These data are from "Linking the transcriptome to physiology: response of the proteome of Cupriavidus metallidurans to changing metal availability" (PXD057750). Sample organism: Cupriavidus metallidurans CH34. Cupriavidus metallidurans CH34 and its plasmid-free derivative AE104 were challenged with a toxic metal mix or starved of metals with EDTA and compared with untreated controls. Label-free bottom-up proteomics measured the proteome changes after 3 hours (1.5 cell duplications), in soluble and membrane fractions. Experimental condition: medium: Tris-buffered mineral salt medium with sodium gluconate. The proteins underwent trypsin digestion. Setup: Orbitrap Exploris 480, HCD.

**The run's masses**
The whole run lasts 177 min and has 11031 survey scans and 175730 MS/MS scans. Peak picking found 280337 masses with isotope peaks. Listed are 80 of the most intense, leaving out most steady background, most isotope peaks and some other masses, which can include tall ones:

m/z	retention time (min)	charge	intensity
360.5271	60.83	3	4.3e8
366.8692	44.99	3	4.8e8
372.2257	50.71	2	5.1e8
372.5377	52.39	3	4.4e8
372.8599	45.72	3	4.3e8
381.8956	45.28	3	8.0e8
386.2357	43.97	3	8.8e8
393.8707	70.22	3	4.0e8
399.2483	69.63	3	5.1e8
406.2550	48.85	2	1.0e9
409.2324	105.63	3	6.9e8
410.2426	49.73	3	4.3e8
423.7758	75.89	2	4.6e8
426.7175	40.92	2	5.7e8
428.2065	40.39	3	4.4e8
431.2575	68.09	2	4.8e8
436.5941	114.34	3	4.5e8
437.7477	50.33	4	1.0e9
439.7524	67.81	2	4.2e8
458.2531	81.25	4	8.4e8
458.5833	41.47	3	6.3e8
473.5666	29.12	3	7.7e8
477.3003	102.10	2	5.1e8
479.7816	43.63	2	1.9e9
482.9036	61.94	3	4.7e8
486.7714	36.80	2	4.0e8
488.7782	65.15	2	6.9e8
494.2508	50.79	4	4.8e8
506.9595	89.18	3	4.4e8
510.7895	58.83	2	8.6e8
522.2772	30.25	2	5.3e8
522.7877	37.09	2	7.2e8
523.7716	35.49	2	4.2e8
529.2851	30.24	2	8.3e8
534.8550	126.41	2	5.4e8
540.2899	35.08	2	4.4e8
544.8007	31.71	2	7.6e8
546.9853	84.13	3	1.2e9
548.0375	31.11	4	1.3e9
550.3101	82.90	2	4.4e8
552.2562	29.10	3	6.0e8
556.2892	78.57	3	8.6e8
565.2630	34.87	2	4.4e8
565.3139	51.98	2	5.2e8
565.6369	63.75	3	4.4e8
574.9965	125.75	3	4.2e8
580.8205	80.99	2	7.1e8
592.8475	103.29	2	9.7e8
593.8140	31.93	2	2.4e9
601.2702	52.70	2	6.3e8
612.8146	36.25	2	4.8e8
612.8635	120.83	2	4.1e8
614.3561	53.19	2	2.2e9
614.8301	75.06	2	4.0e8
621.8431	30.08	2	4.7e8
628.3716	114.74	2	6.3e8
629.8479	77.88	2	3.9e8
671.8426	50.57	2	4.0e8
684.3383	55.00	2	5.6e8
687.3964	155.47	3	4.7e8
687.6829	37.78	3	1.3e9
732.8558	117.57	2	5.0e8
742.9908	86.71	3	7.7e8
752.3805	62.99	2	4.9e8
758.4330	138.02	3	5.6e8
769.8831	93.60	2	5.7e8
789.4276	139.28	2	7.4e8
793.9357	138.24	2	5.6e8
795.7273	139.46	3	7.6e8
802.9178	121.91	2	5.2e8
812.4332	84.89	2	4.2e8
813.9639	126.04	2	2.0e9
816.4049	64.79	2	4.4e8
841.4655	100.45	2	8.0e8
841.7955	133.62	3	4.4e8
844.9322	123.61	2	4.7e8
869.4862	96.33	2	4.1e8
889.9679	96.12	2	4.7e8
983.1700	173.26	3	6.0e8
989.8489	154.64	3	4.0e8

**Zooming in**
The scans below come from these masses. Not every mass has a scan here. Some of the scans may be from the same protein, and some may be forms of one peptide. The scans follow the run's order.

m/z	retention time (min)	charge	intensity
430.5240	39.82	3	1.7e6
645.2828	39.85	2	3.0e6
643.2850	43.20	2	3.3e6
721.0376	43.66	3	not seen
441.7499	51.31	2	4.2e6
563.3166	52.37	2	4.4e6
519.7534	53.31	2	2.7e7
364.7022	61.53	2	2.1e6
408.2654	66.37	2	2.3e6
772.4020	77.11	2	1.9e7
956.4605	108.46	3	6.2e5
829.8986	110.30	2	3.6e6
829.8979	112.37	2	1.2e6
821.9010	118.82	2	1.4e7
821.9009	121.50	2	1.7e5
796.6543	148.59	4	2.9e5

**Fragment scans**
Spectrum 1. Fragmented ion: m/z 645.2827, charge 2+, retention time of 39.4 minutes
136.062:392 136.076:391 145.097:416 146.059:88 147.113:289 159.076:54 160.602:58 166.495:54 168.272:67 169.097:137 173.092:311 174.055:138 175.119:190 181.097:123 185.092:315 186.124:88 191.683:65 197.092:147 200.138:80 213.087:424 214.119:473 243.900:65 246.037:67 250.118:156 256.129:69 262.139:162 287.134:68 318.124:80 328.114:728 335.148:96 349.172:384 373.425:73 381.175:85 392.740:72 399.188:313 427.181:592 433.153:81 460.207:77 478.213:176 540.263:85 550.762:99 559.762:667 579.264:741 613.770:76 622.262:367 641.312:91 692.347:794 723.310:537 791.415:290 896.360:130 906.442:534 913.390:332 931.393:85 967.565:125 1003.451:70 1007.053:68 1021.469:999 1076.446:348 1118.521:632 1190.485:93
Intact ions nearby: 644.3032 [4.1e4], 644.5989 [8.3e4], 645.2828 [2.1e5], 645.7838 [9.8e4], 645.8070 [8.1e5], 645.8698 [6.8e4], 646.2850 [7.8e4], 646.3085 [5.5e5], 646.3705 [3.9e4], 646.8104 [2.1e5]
Candidate sequences:
1. VNYW[Trp->Kynurenin]TGTEC[Carbamidomethyl]R [90%]
Assigned peaks: 175.119: y1; 335.148: y2; 622.262: y5; 723.310: y6; 913.390: y7; 1076.446: y8; 1190.485: y9; 214.119: b2; 318.124: y2-NH3; 896.360: y7-NH3; 197.092: b2-NH3; 186.124: a2; 136.076: Y immonium

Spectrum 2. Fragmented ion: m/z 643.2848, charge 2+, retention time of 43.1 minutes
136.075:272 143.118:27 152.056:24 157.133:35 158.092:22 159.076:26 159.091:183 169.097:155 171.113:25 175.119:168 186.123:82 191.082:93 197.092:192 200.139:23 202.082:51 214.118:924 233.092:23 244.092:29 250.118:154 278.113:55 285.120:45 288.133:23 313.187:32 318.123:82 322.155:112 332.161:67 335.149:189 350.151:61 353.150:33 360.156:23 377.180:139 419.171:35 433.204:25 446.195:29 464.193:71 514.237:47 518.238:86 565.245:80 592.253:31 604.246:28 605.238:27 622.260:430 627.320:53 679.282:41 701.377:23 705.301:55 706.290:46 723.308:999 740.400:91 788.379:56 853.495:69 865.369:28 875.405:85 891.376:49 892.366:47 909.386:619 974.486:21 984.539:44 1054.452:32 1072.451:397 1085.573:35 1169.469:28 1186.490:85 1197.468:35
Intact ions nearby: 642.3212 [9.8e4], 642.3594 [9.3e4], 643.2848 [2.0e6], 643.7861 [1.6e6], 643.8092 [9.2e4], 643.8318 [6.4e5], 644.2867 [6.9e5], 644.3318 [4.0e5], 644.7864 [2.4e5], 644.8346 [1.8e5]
Compared with scan 1, this peptide measures about 4.00 Da lighter. Recurring here: scan 1's b2, y1, y2, y5 and y6. Moved by the same mass: scan 1's y7 to 909.386, y8 to 1072.451, y9 to 1186.490.
Candidate sequences:
1. VNYWTGTEC[Carbamidomethyl]R [99%]
Assigned peaks: 175.119: y1; 335.149: y2; 464.193: y3; 622.260: y5; 723.308: y6; 909.386: y7; 1072.451: y8; 1186.490: y9; 214.118: b2; 377.180: b3; 158.092: y1-NH3; 318.123: y2-NH3; 604.246: y5-H2O; 605.238: y5-NH3; 705.301: y6-H2O; 353.150: y6-H2O(2+); 891.376: y7-H2O; 892.366: y7-NH3; 446.195: y7-H2O(2+); 1169.469: y9-NH3; 197.092: b2-NH3; 360.156: b3-NH3; 186.123: a2; 159.076: int(TG); 250.118: int(NY-CO); 278.113: int(NY); 288.133: int(WT); 322.155: int(YW-CO); 350.151: int(YW); 136.075: Y immonium; 159.091: W immonium

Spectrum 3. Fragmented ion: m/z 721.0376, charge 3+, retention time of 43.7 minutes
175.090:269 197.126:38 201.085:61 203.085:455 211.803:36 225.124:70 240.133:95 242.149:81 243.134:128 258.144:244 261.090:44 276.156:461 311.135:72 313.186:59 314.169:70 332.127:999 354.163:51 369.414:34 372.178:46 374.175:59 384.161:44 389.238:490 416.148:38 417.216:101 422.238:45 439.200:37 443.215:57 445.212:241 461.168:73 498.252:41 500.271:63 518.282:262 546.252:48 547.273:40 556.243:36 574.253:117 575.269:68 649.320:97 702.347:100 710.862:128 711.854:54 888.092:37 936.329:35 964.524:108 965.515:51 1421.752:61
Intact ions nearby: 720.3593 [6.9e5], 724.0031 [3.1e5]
Candidate sequences: unidentified

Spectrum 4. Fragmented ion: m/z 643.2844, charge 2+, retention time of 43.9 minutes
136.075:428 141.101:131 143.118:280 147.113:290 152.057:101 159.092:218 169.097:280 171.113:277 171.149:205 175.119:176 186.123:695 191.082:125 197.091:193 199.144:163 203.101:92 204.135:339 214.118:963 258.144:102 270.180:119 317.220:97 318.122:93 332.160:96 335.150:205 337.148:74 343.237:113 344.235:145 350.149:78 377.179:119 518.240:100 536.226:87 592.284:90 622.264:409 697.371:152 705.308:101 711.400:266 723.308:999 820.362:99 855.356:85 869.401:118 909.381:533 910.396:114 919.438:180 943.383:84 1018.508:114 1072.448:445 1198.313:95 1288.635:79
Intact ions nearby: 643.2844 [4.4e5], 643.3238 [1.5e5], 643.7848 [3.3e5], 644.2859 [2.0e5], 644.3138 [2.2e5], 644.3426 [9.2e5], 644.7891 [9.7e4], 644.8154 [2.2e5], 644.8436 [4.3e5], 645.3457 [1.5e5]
The same precursor as scan 2. Shared peaks include that scan's b2, b3, y1, y2, y5, y6, y7 and y8.
Candidate sequences:
1. VNYWTGTEC[Carbamidomethyl]R [99%]
Assigned peaks: 175.119: y1; 335.150: y2; 622.264: y5; 723.308: y6; 909.381: y7; 1072.448: y8; 214.118: b2; 377.179: b3; 318.122: y2-NH3; 705.308: y6-H2O; 197.091: b2-NH3; 186.123: a2; 350.149: int(YW); 136.075: Y immonium; 159.092: W immonium

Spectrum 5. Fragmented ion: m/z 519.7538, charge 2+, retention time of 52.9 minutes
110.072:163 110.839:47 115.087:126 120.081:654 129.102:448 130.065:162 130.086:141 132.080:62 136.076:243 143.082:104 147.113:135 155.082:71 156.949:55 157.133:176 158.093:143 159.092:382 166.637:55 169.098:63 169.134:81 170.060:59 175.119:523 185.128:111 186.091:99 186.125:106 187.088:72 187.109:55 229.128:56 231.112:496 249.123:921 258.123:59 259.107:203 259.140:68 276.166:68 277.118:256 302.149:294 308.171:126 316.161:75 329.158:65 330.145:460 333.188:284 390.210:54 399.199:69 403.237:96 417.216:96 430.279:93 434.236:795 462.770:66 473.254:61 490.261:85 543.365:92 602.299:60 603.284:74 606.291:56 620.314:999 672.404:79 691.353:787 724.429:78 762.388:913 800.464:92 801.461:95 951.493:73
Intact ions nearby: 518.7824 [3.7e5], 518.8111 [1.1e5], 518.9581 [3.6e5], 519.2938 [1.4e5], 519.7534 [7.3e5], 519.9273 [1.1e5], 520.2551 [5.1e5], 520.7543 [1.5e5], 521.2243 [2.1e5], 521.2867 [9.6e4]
Candidate sequences:
1. EFAAWTGTR [99%]
Assigned peaks: 175.119: y1; 276.166: y2; 333.188: y3; 434.236: y4; 620.314: y5; 691.353: y6; 762.388: y7; 277.118: b2; 158.093: y1-NH3; 259.140: y2-NH3; 316.161: y3-NH3; 602.299: y5-H2O; 603.284: y5-NH3; 302.149: y5-NH3(2+); 259.107: b2-H2O; 330.145: b3-H2O; 249.123: a2; 115.087: int(AA-CO); 143.082: int(AA); 258.123: int(AW); 120.081: F immonium; 159.092: W immonium

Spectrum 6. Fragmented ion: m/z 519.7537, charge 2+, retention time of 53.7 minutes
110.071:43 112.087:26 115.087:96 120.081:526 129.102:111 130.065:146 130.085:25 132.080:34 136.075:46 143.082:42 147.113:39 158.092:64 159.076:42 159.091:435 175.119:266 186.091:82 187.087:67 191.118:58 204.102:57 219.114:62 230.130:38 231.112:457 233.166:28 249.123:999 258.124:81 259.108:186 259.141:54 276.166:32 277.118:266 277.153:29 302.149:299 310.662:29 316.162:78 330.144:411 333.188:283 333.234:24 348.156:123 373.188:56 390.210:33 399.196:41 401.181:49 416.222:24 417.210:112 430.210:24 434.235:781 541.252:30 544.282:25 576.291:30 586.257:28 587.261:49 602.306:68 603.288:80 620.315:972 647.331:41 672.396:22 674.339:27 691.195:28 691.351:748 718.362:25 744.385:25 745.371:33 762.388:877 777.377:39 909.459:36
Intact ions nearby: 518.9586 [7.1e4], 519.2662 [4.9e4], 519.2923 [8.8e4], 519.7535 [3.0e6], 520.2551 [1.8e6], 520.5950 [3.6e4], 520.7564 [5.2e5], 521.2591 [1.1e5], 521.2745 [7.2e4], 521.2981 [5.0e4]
The same precursor as scan 5. Recurring here: that scan's b2, y1, y2, y3, y4, y5, y6 and y7.
Candidate sequences:
1. EFAAWTGTR [99%]
Assigned peaks: 175.119: y1; 276.166: y2; 333.188: y3; 434.235: y4; 620.315: y5; 310.662: y5(2+); 691.351: y6; 762.388: y7; 909.459: y8; 277.118: b2; 348.156: b3; 158.092: y1-NH3; 259.141: y2-NH3; 316.162: y3-NH3; 416.222: y4-H2O; 417.210: y4-NH3; 602.306: y5-H2O; 603.288: y5-NH3; 302.149: y5-NH3(2+); 373.188: y7-NH3(2+); 259.108: b2-H2O; 330.144: b3-H2O; 401.181: b4-H2O; 587.261: b5-H2O; 249.123: a2; 115.087: int(AA-CO); 143.082: int(AA); 159.076: int(TG); 191.118: int(FA-CO); 219.114: int(FA); 230.130: int(AW-CO); 258.124: int(AW); 430.210: int(AAWT); 112.087: R-NH3 immonium; 120.081: F immonium; 159.091: W immonium

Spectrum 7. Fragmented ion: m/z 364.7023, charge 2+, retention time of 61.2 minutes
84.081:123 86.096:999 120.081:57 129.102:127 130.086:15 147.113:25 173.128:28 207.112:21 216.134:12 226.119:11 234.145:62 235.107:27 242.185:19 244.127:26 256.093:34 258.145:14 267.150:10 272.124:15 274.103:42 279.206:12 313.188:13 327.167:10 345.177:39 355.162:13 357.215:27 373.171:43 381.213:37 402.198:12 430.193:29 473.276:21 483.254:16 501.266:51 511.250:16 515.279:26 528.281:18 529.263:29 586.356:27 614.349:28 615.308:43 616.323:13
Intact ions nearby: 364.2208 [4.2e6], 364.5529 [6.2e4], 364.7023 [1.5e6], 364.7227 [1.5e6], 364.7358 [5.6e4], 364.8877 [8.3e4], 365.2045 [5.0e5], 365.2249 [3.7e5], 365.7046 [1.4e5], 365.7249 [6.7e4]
Candidate sequences: not identified

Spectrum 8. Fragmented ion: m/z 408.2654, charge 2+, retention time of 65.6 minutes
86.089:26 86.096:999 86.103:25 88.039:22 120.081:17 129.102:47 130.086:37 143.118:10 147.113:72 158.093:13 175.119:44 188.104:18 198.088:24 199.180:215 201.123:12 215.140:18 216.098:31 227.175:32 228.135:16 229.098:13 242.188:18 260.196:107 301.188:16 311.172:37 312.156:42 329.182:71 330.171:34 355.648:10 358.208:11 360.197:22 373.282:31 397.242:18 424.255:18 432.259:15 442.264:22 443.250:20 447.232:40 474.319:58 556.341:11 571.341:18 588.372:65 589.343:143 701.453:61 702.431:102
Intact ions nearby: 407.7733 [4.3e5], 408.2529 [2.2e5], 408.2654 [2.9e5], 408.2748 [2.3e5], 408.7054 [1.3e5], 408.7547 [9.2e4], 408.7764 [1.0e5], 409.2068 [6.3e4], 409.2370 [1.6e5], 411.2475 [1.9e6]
Candidate sequences:
1. TLIDLLK [85%]
Assigned peaks: 147.113: y1; 260.196: y2; 373.282: y3; 215.140: b2; 443.250: b4; 556.341: b5; 129.102: y1-H2O; 130.086: y1-NH3; 242.188: y2-H2O; 199.180: int(LI-CO); 227.175: int(LI); 86.096: L/I immonium; 88.039: D immonium

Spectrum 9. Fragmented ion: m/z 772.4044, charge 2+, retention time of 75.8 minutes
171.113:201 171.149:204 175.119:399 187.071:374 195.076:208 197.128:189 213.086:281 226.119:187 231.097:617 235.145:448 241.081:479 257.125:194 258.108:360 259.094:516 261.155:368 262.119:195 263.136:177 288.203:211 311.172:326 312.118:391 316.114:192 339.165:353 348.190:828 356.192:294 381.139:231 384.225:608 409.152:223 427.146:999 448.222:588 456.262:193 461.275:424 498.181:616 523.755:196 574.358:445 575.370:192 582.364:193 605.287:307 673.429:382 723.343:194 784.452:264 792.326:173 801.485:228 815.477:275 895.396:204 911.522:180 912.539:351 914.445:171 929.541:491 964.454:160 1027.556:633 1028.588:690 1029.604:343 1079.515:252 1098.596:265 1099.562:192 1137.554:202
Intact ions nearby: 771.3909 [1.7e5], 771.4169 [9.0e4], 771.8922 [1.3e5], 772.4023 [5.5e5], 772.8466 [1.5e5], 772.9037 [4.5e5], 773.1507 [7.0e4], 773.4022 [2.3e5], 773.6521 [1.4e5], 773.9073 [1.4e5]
Candidate sequences:
1. EEADAVQQVLLSNK [99%]
Assigned peaks: 261.155: y2; 348.190: y3; 461.275: y4; 574.358: y5; 673.429: y6; 801.485: y7; 929.541: y8; 259.094: b2; 784.452: y7-NH3; 241.081: b2-H2O; 312.118: b3-H2O; 427.146: b4-H2O; 498.181: b5-H2O; 231.097: a2; 258.108: int(ADA); 316.114: int(EAD); 356.192: int(VQQ)

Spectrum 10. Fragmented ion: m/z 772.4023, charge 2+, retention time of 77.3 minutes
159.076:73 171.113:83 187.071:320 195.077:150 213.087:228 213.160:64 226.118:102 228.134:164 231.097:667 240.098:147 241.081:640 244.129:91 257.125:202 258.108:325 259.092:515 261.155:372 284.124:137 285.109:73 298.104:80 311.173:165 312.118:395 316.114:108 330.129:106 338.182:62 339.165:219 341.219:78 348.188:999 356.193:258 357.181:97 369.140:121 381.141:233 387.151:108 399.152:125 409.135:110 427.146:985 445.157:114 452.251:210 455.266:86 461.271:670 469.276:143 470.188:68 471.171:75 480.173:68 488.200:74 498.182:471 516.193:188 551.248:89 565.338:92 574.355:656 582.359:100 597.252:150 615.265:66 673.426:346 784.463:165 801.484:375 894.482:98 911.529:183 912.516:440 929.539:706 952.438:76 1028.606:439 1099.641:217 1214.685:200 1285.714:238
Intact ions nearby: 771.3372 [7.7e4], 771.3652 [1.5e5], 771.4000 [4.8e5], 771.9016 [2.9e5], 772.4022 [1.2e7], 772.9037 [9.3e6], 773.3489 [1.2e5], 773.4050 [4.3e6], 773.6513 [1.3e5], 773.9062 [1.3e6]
Same precursor as scan 9, but 2 min later. Shared peaks include that scan's b2, y2, y3, y4, y5, y6, y7 and y8.
Candidate sequences:
1. EEADAVQQVLLSNK [99%]
Assigned peaks: 261.155: y2; 348.188: y3; 461.271: y4; 574.355: y5; 673.426: y6; 801.484: y7; 929.539: y8; 1028.606: y9; 1099.641: y10; 1214.685: y11; 1285.714: y12; 259.092: b2; 330.129: b3; 445.157: b4; 516.193: b5; 615.265: b6; 244.129: y2-NH3; 784.463: y7-NH3; 911.529: y8-H2O; 912.516: y8-NH3; 241.081: b2-H2O; 312.118: b3-H2O; 427.146: b4-H2O; 498.182: b5-H2O; 597.252: b6-H2O; 952.438: b9-H2O; 231.097: a2; 488.200: a5; 159.076: int(AD-CO); 171.113: int(AV); 187.071: int(AD); 213.160: int(VL); 228.134: int(VQ); 257.125: int(QQ); 258.108: int(ADA); 298.104: int(EAD-H2O); 316.114: int(EAD); 341.219: int(QVL); 356.193: int(VQQ); 387.151: int(EADA); 469.276: int(QQVL)

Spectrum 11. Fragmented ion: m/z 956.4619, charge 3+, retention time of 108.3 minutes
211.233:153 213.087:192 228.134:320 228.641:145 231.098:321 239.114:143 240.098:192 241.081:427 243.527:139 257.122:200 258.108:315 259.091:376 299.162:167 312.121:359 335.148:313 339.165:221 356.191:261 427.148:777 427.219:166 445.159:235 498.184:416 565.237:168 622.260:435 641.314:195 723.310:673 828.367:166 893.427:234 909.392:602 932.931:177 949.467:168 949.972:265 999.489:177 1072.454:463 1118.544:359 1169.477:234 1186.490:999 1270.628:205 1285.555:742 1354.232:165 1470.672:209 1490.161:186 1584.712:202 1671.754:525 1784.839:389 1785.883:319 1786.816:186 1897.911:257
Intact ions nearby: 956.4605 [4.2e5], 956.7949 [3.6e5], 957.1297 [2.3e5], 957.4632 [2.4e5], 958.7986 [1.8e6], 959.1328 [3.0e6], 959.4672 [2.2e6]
Against scan 9, the neutral mass is about 1323.57 Da heavier. Shared peaks include that scan's b2. Shifted by that mass: that scan's y2 to 1584.712 (y12 here), y3 to 1671.754 (y13 here), y4 to 1784.839 (y14 here), y5 to 1897.911 (y15 here).
Candidate sequences:
1. EEADAVQQVLLSNK[Carbamidomethyl]VNYWTGTEC[Carbamidomethyl]R [90%]
Assigned peaks: 335.148: y2; 565.237: y4; 622.260: y5; 723.310: y6; 909.392: y7; 1072.454: y8; 1186.490: y9; 1285.555: y10; 1470.672: y11; 1584.712: y12; 1671.754: y13; 1784.839: y14; 1897.911: y15; 949.467: y15(2+); 259.091: b2; 445.159: b4; 1169.477: y9-NH3; 1118.544: y18-NH3(2+); 241.081: b2-H2O; 312.121: b3-H2O; 427.148: b4-H2O; 498.184: b5-H2O; 231.098: a2; 228.134: int(VQ); 257.122: int(QQ); 258.108: int(ADA); 356.191: int(VQQ); 949.972: y15(2+)+i

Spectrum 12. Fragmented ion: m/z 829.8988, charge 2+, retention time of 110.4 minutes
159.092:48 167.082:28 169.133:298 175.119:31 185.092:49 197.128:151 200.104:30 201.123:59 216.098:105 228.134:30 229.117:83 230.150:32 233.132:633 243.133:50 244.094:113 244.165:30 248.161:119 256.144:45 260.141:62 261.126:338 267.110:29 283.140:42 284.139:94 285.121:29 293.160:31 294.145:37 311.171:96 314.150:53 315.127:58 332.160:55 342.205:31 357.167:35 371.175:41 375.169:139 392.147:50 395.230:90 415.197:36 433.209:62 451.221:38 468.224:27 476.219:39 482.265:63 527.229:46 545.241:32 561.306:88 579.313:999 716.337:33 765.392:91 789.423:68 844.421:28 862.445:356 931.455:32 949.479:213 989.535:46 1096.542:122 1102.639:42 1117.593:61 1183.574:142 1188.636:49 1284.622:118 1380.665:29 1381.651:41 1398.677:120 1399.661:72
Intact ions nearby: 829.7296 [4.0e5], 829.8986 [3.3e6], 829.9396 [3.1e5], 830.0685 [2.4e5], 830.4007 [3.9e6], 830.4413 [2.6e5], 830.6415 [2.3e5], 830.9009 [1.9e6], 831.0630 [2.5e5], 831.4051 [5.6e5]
Candidate sequences:
1. M[Oxidation]LNTSFSPWPSFTK [99%]
Assigned peaks: 248.161: y2; 395.230: y3; 482.265: y4; 579.313: y5; 765.392: y6; 862.445: y7; 949.479: y8; 1096.542: y9; 1183.574: y10; 1284.622: y11; 1398.677: y12; 261.126: b2; 375.169: b3; 476.219: b4; 230.150: y2-H2O; 561.306: y5-H2O; 931.455: y8-H2O; 1380.665: y12-H2O; 1381.651: y12-NH3; 197.128: b2-CH4SO; 311.171: b3-CH4SO; 545.241: b5-H2O; 233.132: a2; 167.082: int(SP-H2O); 185.092: int(SP); 216.098: int(NT); 228.134: int(LN); 256.144: int(PW-CO); 284.139: int(PW); 314.150: int(FSP-H2O); 332.160: int(FSP); 433.209: int(PSFT); 468.224: int(SPWP); 716.337: int(PWPSFT); 159.092: W immonium
Looks chimeric with: DLLEAGATVTPFATPR [z=2] - 175.119: y1; 229.117: b2; 342.205: b3; 789.423: y7; 989.535: y9; 1117.593: y11; 1188.636: y12

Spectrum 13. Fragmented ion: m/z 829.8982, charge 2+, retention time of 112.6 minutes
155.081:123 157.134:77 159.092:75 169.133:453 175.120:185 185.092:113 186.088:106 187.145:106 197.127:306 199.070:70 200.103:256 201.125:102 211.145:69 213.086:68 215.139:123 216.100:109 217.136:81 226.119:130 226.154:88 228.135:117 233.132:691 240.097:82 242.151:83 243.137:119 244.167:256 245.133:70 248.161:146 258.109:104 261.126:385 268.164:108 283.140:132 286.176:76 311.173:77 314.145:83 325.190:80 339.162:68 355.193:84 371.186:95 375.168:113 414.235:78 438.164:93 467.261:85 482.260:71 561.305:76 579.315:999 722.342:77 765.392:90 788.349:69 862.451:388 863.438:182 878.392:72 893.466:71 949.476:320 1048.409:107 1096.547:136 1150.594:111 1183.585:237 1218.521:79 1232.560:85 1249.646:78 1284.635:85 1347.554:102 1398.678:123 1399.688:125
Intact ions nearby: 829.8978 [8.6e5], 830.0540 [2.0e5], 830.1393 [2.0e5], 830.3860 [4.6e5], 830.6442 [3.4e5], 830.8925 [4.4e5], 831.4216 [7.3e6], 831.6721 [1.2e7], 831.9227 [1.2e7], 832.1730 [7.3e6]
The same precursor as scan 12, but 2 min later. Recurring here: scan 12's y5, y6, y7, y8, y9, y10, y11 and y12.
Candidate sequences:
1. M[Oxidation]LNTSFSPWPSFTK [99%]
Assigned peaks: 248.161: y2; 482.260: y4; 579.315: y5; 765.392: y6; 862.451: y7; 949.476: y8; 1096.547: y9; 1183.585: y10; 1284.635: y11; 1398.678: y12; 261.126: b2; 375.168: b3; 561.305: y5-H2O; 197.127: b2-CH4SO; 311.173: b3-CH4SO; 233.132: a2; 185.092: int(SP); 216.100: int(NT); 228.135: int(LN); 159.092: W immonium; 1399.688: y12+i

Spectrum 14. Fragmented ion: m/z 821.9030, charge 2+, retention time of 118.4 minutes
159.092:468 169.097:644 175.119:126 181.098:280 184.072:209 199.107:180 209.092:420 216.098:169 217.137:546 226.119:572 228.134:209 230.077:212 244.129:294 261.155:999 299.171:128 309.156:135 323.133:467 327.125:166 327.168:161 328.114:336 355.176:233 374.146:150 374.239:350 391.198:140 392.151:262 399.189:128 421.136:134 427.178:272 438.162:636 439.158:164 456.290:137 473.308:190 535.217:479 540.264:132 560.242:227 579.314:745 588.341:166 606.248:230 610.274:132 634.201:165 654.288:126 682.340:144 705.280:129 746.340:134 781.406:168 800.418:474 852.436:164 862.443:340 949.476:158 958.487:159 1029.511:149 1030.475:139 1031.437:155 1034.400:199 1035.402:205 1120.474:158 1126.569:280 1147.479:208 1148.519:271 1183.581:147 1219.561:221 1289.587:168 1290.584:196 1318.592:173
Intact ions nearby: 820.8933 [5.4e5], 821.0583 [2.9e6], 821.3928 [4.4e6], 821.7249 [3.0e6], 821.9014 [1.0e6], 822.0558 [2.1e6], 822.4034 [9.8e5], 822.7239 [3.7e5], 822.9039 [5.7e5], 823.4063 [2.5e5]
Relative to scan 13, the neutral mass is about 15.99 Da lighter. Shared peaks include scan 13's y5, y7, y8 and y10.
Candidate sequences:
1. MLNTSFSPWPSFTK [90%]
Assigned peaks: 579.314: y5; 862.443: y7; 949.476: y8; 1183.581: y10; 540.264: y9-NH3(2+); 217.137: a2; 159.092: W immonium

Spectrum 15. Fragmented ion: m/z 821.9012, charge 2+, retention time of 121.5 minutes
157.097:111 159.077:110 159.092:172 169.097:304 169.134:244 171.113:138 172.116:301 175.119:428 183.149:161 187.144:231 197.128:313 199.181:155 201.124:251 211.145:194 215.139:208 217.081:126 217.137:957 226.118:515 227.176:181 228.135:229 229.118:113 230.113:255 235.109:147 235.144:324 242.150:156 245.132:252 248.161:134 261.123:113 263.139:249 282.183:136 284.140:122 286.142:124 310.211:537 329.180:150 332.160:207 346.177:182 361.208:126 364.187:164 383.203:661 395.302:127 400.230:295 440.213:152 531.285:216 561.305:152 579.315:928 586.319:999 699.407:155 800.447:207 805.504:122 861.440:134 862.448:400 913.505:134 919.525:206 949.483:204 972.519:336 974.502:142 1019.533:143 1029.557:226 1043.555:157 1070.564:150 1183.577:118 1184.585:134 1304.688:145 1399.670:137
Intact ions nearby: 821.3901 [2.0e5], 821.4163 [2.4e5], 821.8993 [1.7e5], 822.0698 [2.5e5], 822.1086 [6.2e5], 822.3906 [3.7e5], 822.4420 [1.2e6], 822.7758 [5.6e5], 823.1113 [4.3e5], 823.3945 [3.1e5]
The same precursor as scan 14, but 3 min later. The peaks in common include scan 14's y5, y7, y8 and y10.
Candidate sequences:
1. MLNTSFSPWPSFTK [90%]
Assigned peaks: 248.161: y2; 579.315: y5; 862.448: y7; 949.483: y8; 1183.577: y10; 245.132: b2; 561.305: y5-H2O; 217.137: a2; 329.180: int(LNT); 332.160: int(FSP); 159.092: W immonium; 1184.585: y10+i
Looks chimeric with: VYTIGGAQAVGALAYGTATLPQVDK [z=3] - 263.139: b2; 361.208: y3; 364.187: b3; 586.319: y5; 699.407: y6; 800.447: y7; 1029.557: y10

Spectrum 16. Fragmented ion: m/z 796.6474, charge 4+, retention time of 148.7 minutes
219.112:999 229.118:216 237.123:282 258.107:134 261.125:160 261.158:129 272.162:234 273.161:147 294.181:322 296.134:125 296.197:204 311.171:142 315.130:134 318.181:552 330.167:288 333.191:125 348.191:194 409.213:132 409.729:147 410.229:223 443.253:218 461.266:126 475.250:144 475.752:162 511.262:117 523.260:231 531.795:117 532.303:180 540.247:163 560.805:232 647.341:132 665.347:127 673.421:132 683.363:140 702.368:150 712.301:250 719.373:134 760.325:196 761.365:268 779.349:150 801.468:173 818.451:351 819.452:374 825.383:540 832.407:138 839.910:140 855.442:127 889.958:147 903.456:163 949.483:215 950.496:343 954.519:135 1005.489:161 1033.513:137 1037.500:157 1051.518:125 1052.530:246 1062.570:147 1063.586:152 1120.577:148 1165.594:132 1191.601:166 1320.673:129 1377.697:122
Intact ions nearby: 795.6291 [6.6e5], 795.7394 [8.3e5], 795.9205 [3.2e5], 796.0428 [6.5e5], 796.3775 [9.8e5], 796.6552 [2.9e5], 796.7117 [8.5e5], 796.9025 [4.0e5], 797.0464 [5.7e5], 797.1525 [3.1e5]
Against scan 9, the neutral mass is about 1639.77 Da heavier. Recurring here: that scan's y2, y3, y4, y6 and y7.
Candidate sequences:
1. M[Oxidation]LNTSFSPWPSFTKEEADAVQQVLLSNK [65%]
Assigned peaks: 261.158: y2; 348.191: y3; 461.266: y4; 673.421: y6; 801.468: y7; 1052.530: y19(2+); 903.456: y24(3+); 261.125: b2; 443.253: y4-H2O; 311.171: b3-CH4SO; 779.349: b7-H2O

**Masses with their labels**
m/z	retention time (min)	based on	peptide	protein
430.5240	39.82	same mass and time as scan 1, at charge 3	VNYW[Trp->Kynurenin]TGTEC[Carbamidomethyl]R	Aminotransferase (DegT/DnrJ/EryC1/StrS-family) (Q1LJS9)
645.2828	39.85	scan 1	VNYW[Trp->Kynurenin]TGTEC[Carbamidomethyl]R	Aminotransferase (DegT/DnrJ/EryC1/StrS-family) (Q1LJS9)
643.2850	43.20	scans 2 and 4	VNYWTGTEC[Carbamidomethyl]R	Aminotransferase (DegT/DnrJ/EryC1/StrS-family) (Q1LJS9)
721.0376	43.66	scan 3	no label	-
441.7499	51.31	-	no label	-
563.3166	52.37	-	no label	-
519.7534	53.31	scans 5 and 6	EFAAWTGTR	Aminotransferase (DegT/DnrJ/EryC1/StrS-family) (Q1LJS9)
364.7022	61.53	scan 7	no label	-
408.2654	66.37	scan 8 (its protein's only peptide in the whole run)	TLIDLLK	Transcriptional regulator, LysR family (Q1LG46) (rests on one peptide)
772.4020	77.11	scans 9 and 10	EEADAVQQVLLSNK	Aminotransferase (DegT/DnrJ/EryC1/StrS-family) (Q1LJS9)
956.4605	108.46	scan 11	EEADAVQQVLLSNK[Carbamidomethyl]VNYWTGTEC[Carbamidomethyl]R	Aminotransferase (DegT/DnrJ/EryC1/StrS-family) (Q1LJS9)
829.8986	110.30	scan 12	M[Oxidation]LNTSFSPWPSFTK	Aminotransferase (DegT/DnrJ/EryC1/StrS-family) (Q1LJS9)
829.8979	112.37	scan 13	M[Oxidation]LNTSFSPWPSFTK	Aminotransferase (DegT/DnrJ/EryC1/StrS-family) (Q1LJS9)
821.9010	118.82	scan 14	MLNTSFSPWPSFTK	Aminotransferase (DegT/DnrJ/EryC1/StrS-family) (Q1LJS9)
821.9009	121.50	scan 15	MLNTSFSPWPSFTK	Aminotransferase (DegT/DnrJ/EryC1/StrS-family) (Q1LJS9)
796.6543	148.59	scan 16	M[Oxidation]LNTSFSPWPSFTKEEADAVQQVLLSNK (uncertain)	Aminotransferase (DegT/DnrJ/EryC1/StrS-family) (Q1LJS9), if the peptide is right

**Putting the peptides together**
- Scans 1, 2, 4, 5, 6, 9, 10, 11, 12, 13, 14 and 15: 5 peptides of Aminotransferase (DegT/DnrJ/EryC1/StrS-family) (Rmet_2724, Q1LJS9). These scans cover residues 1-38 and 43-51 of its 391 residues. Scan 16 may belong here too.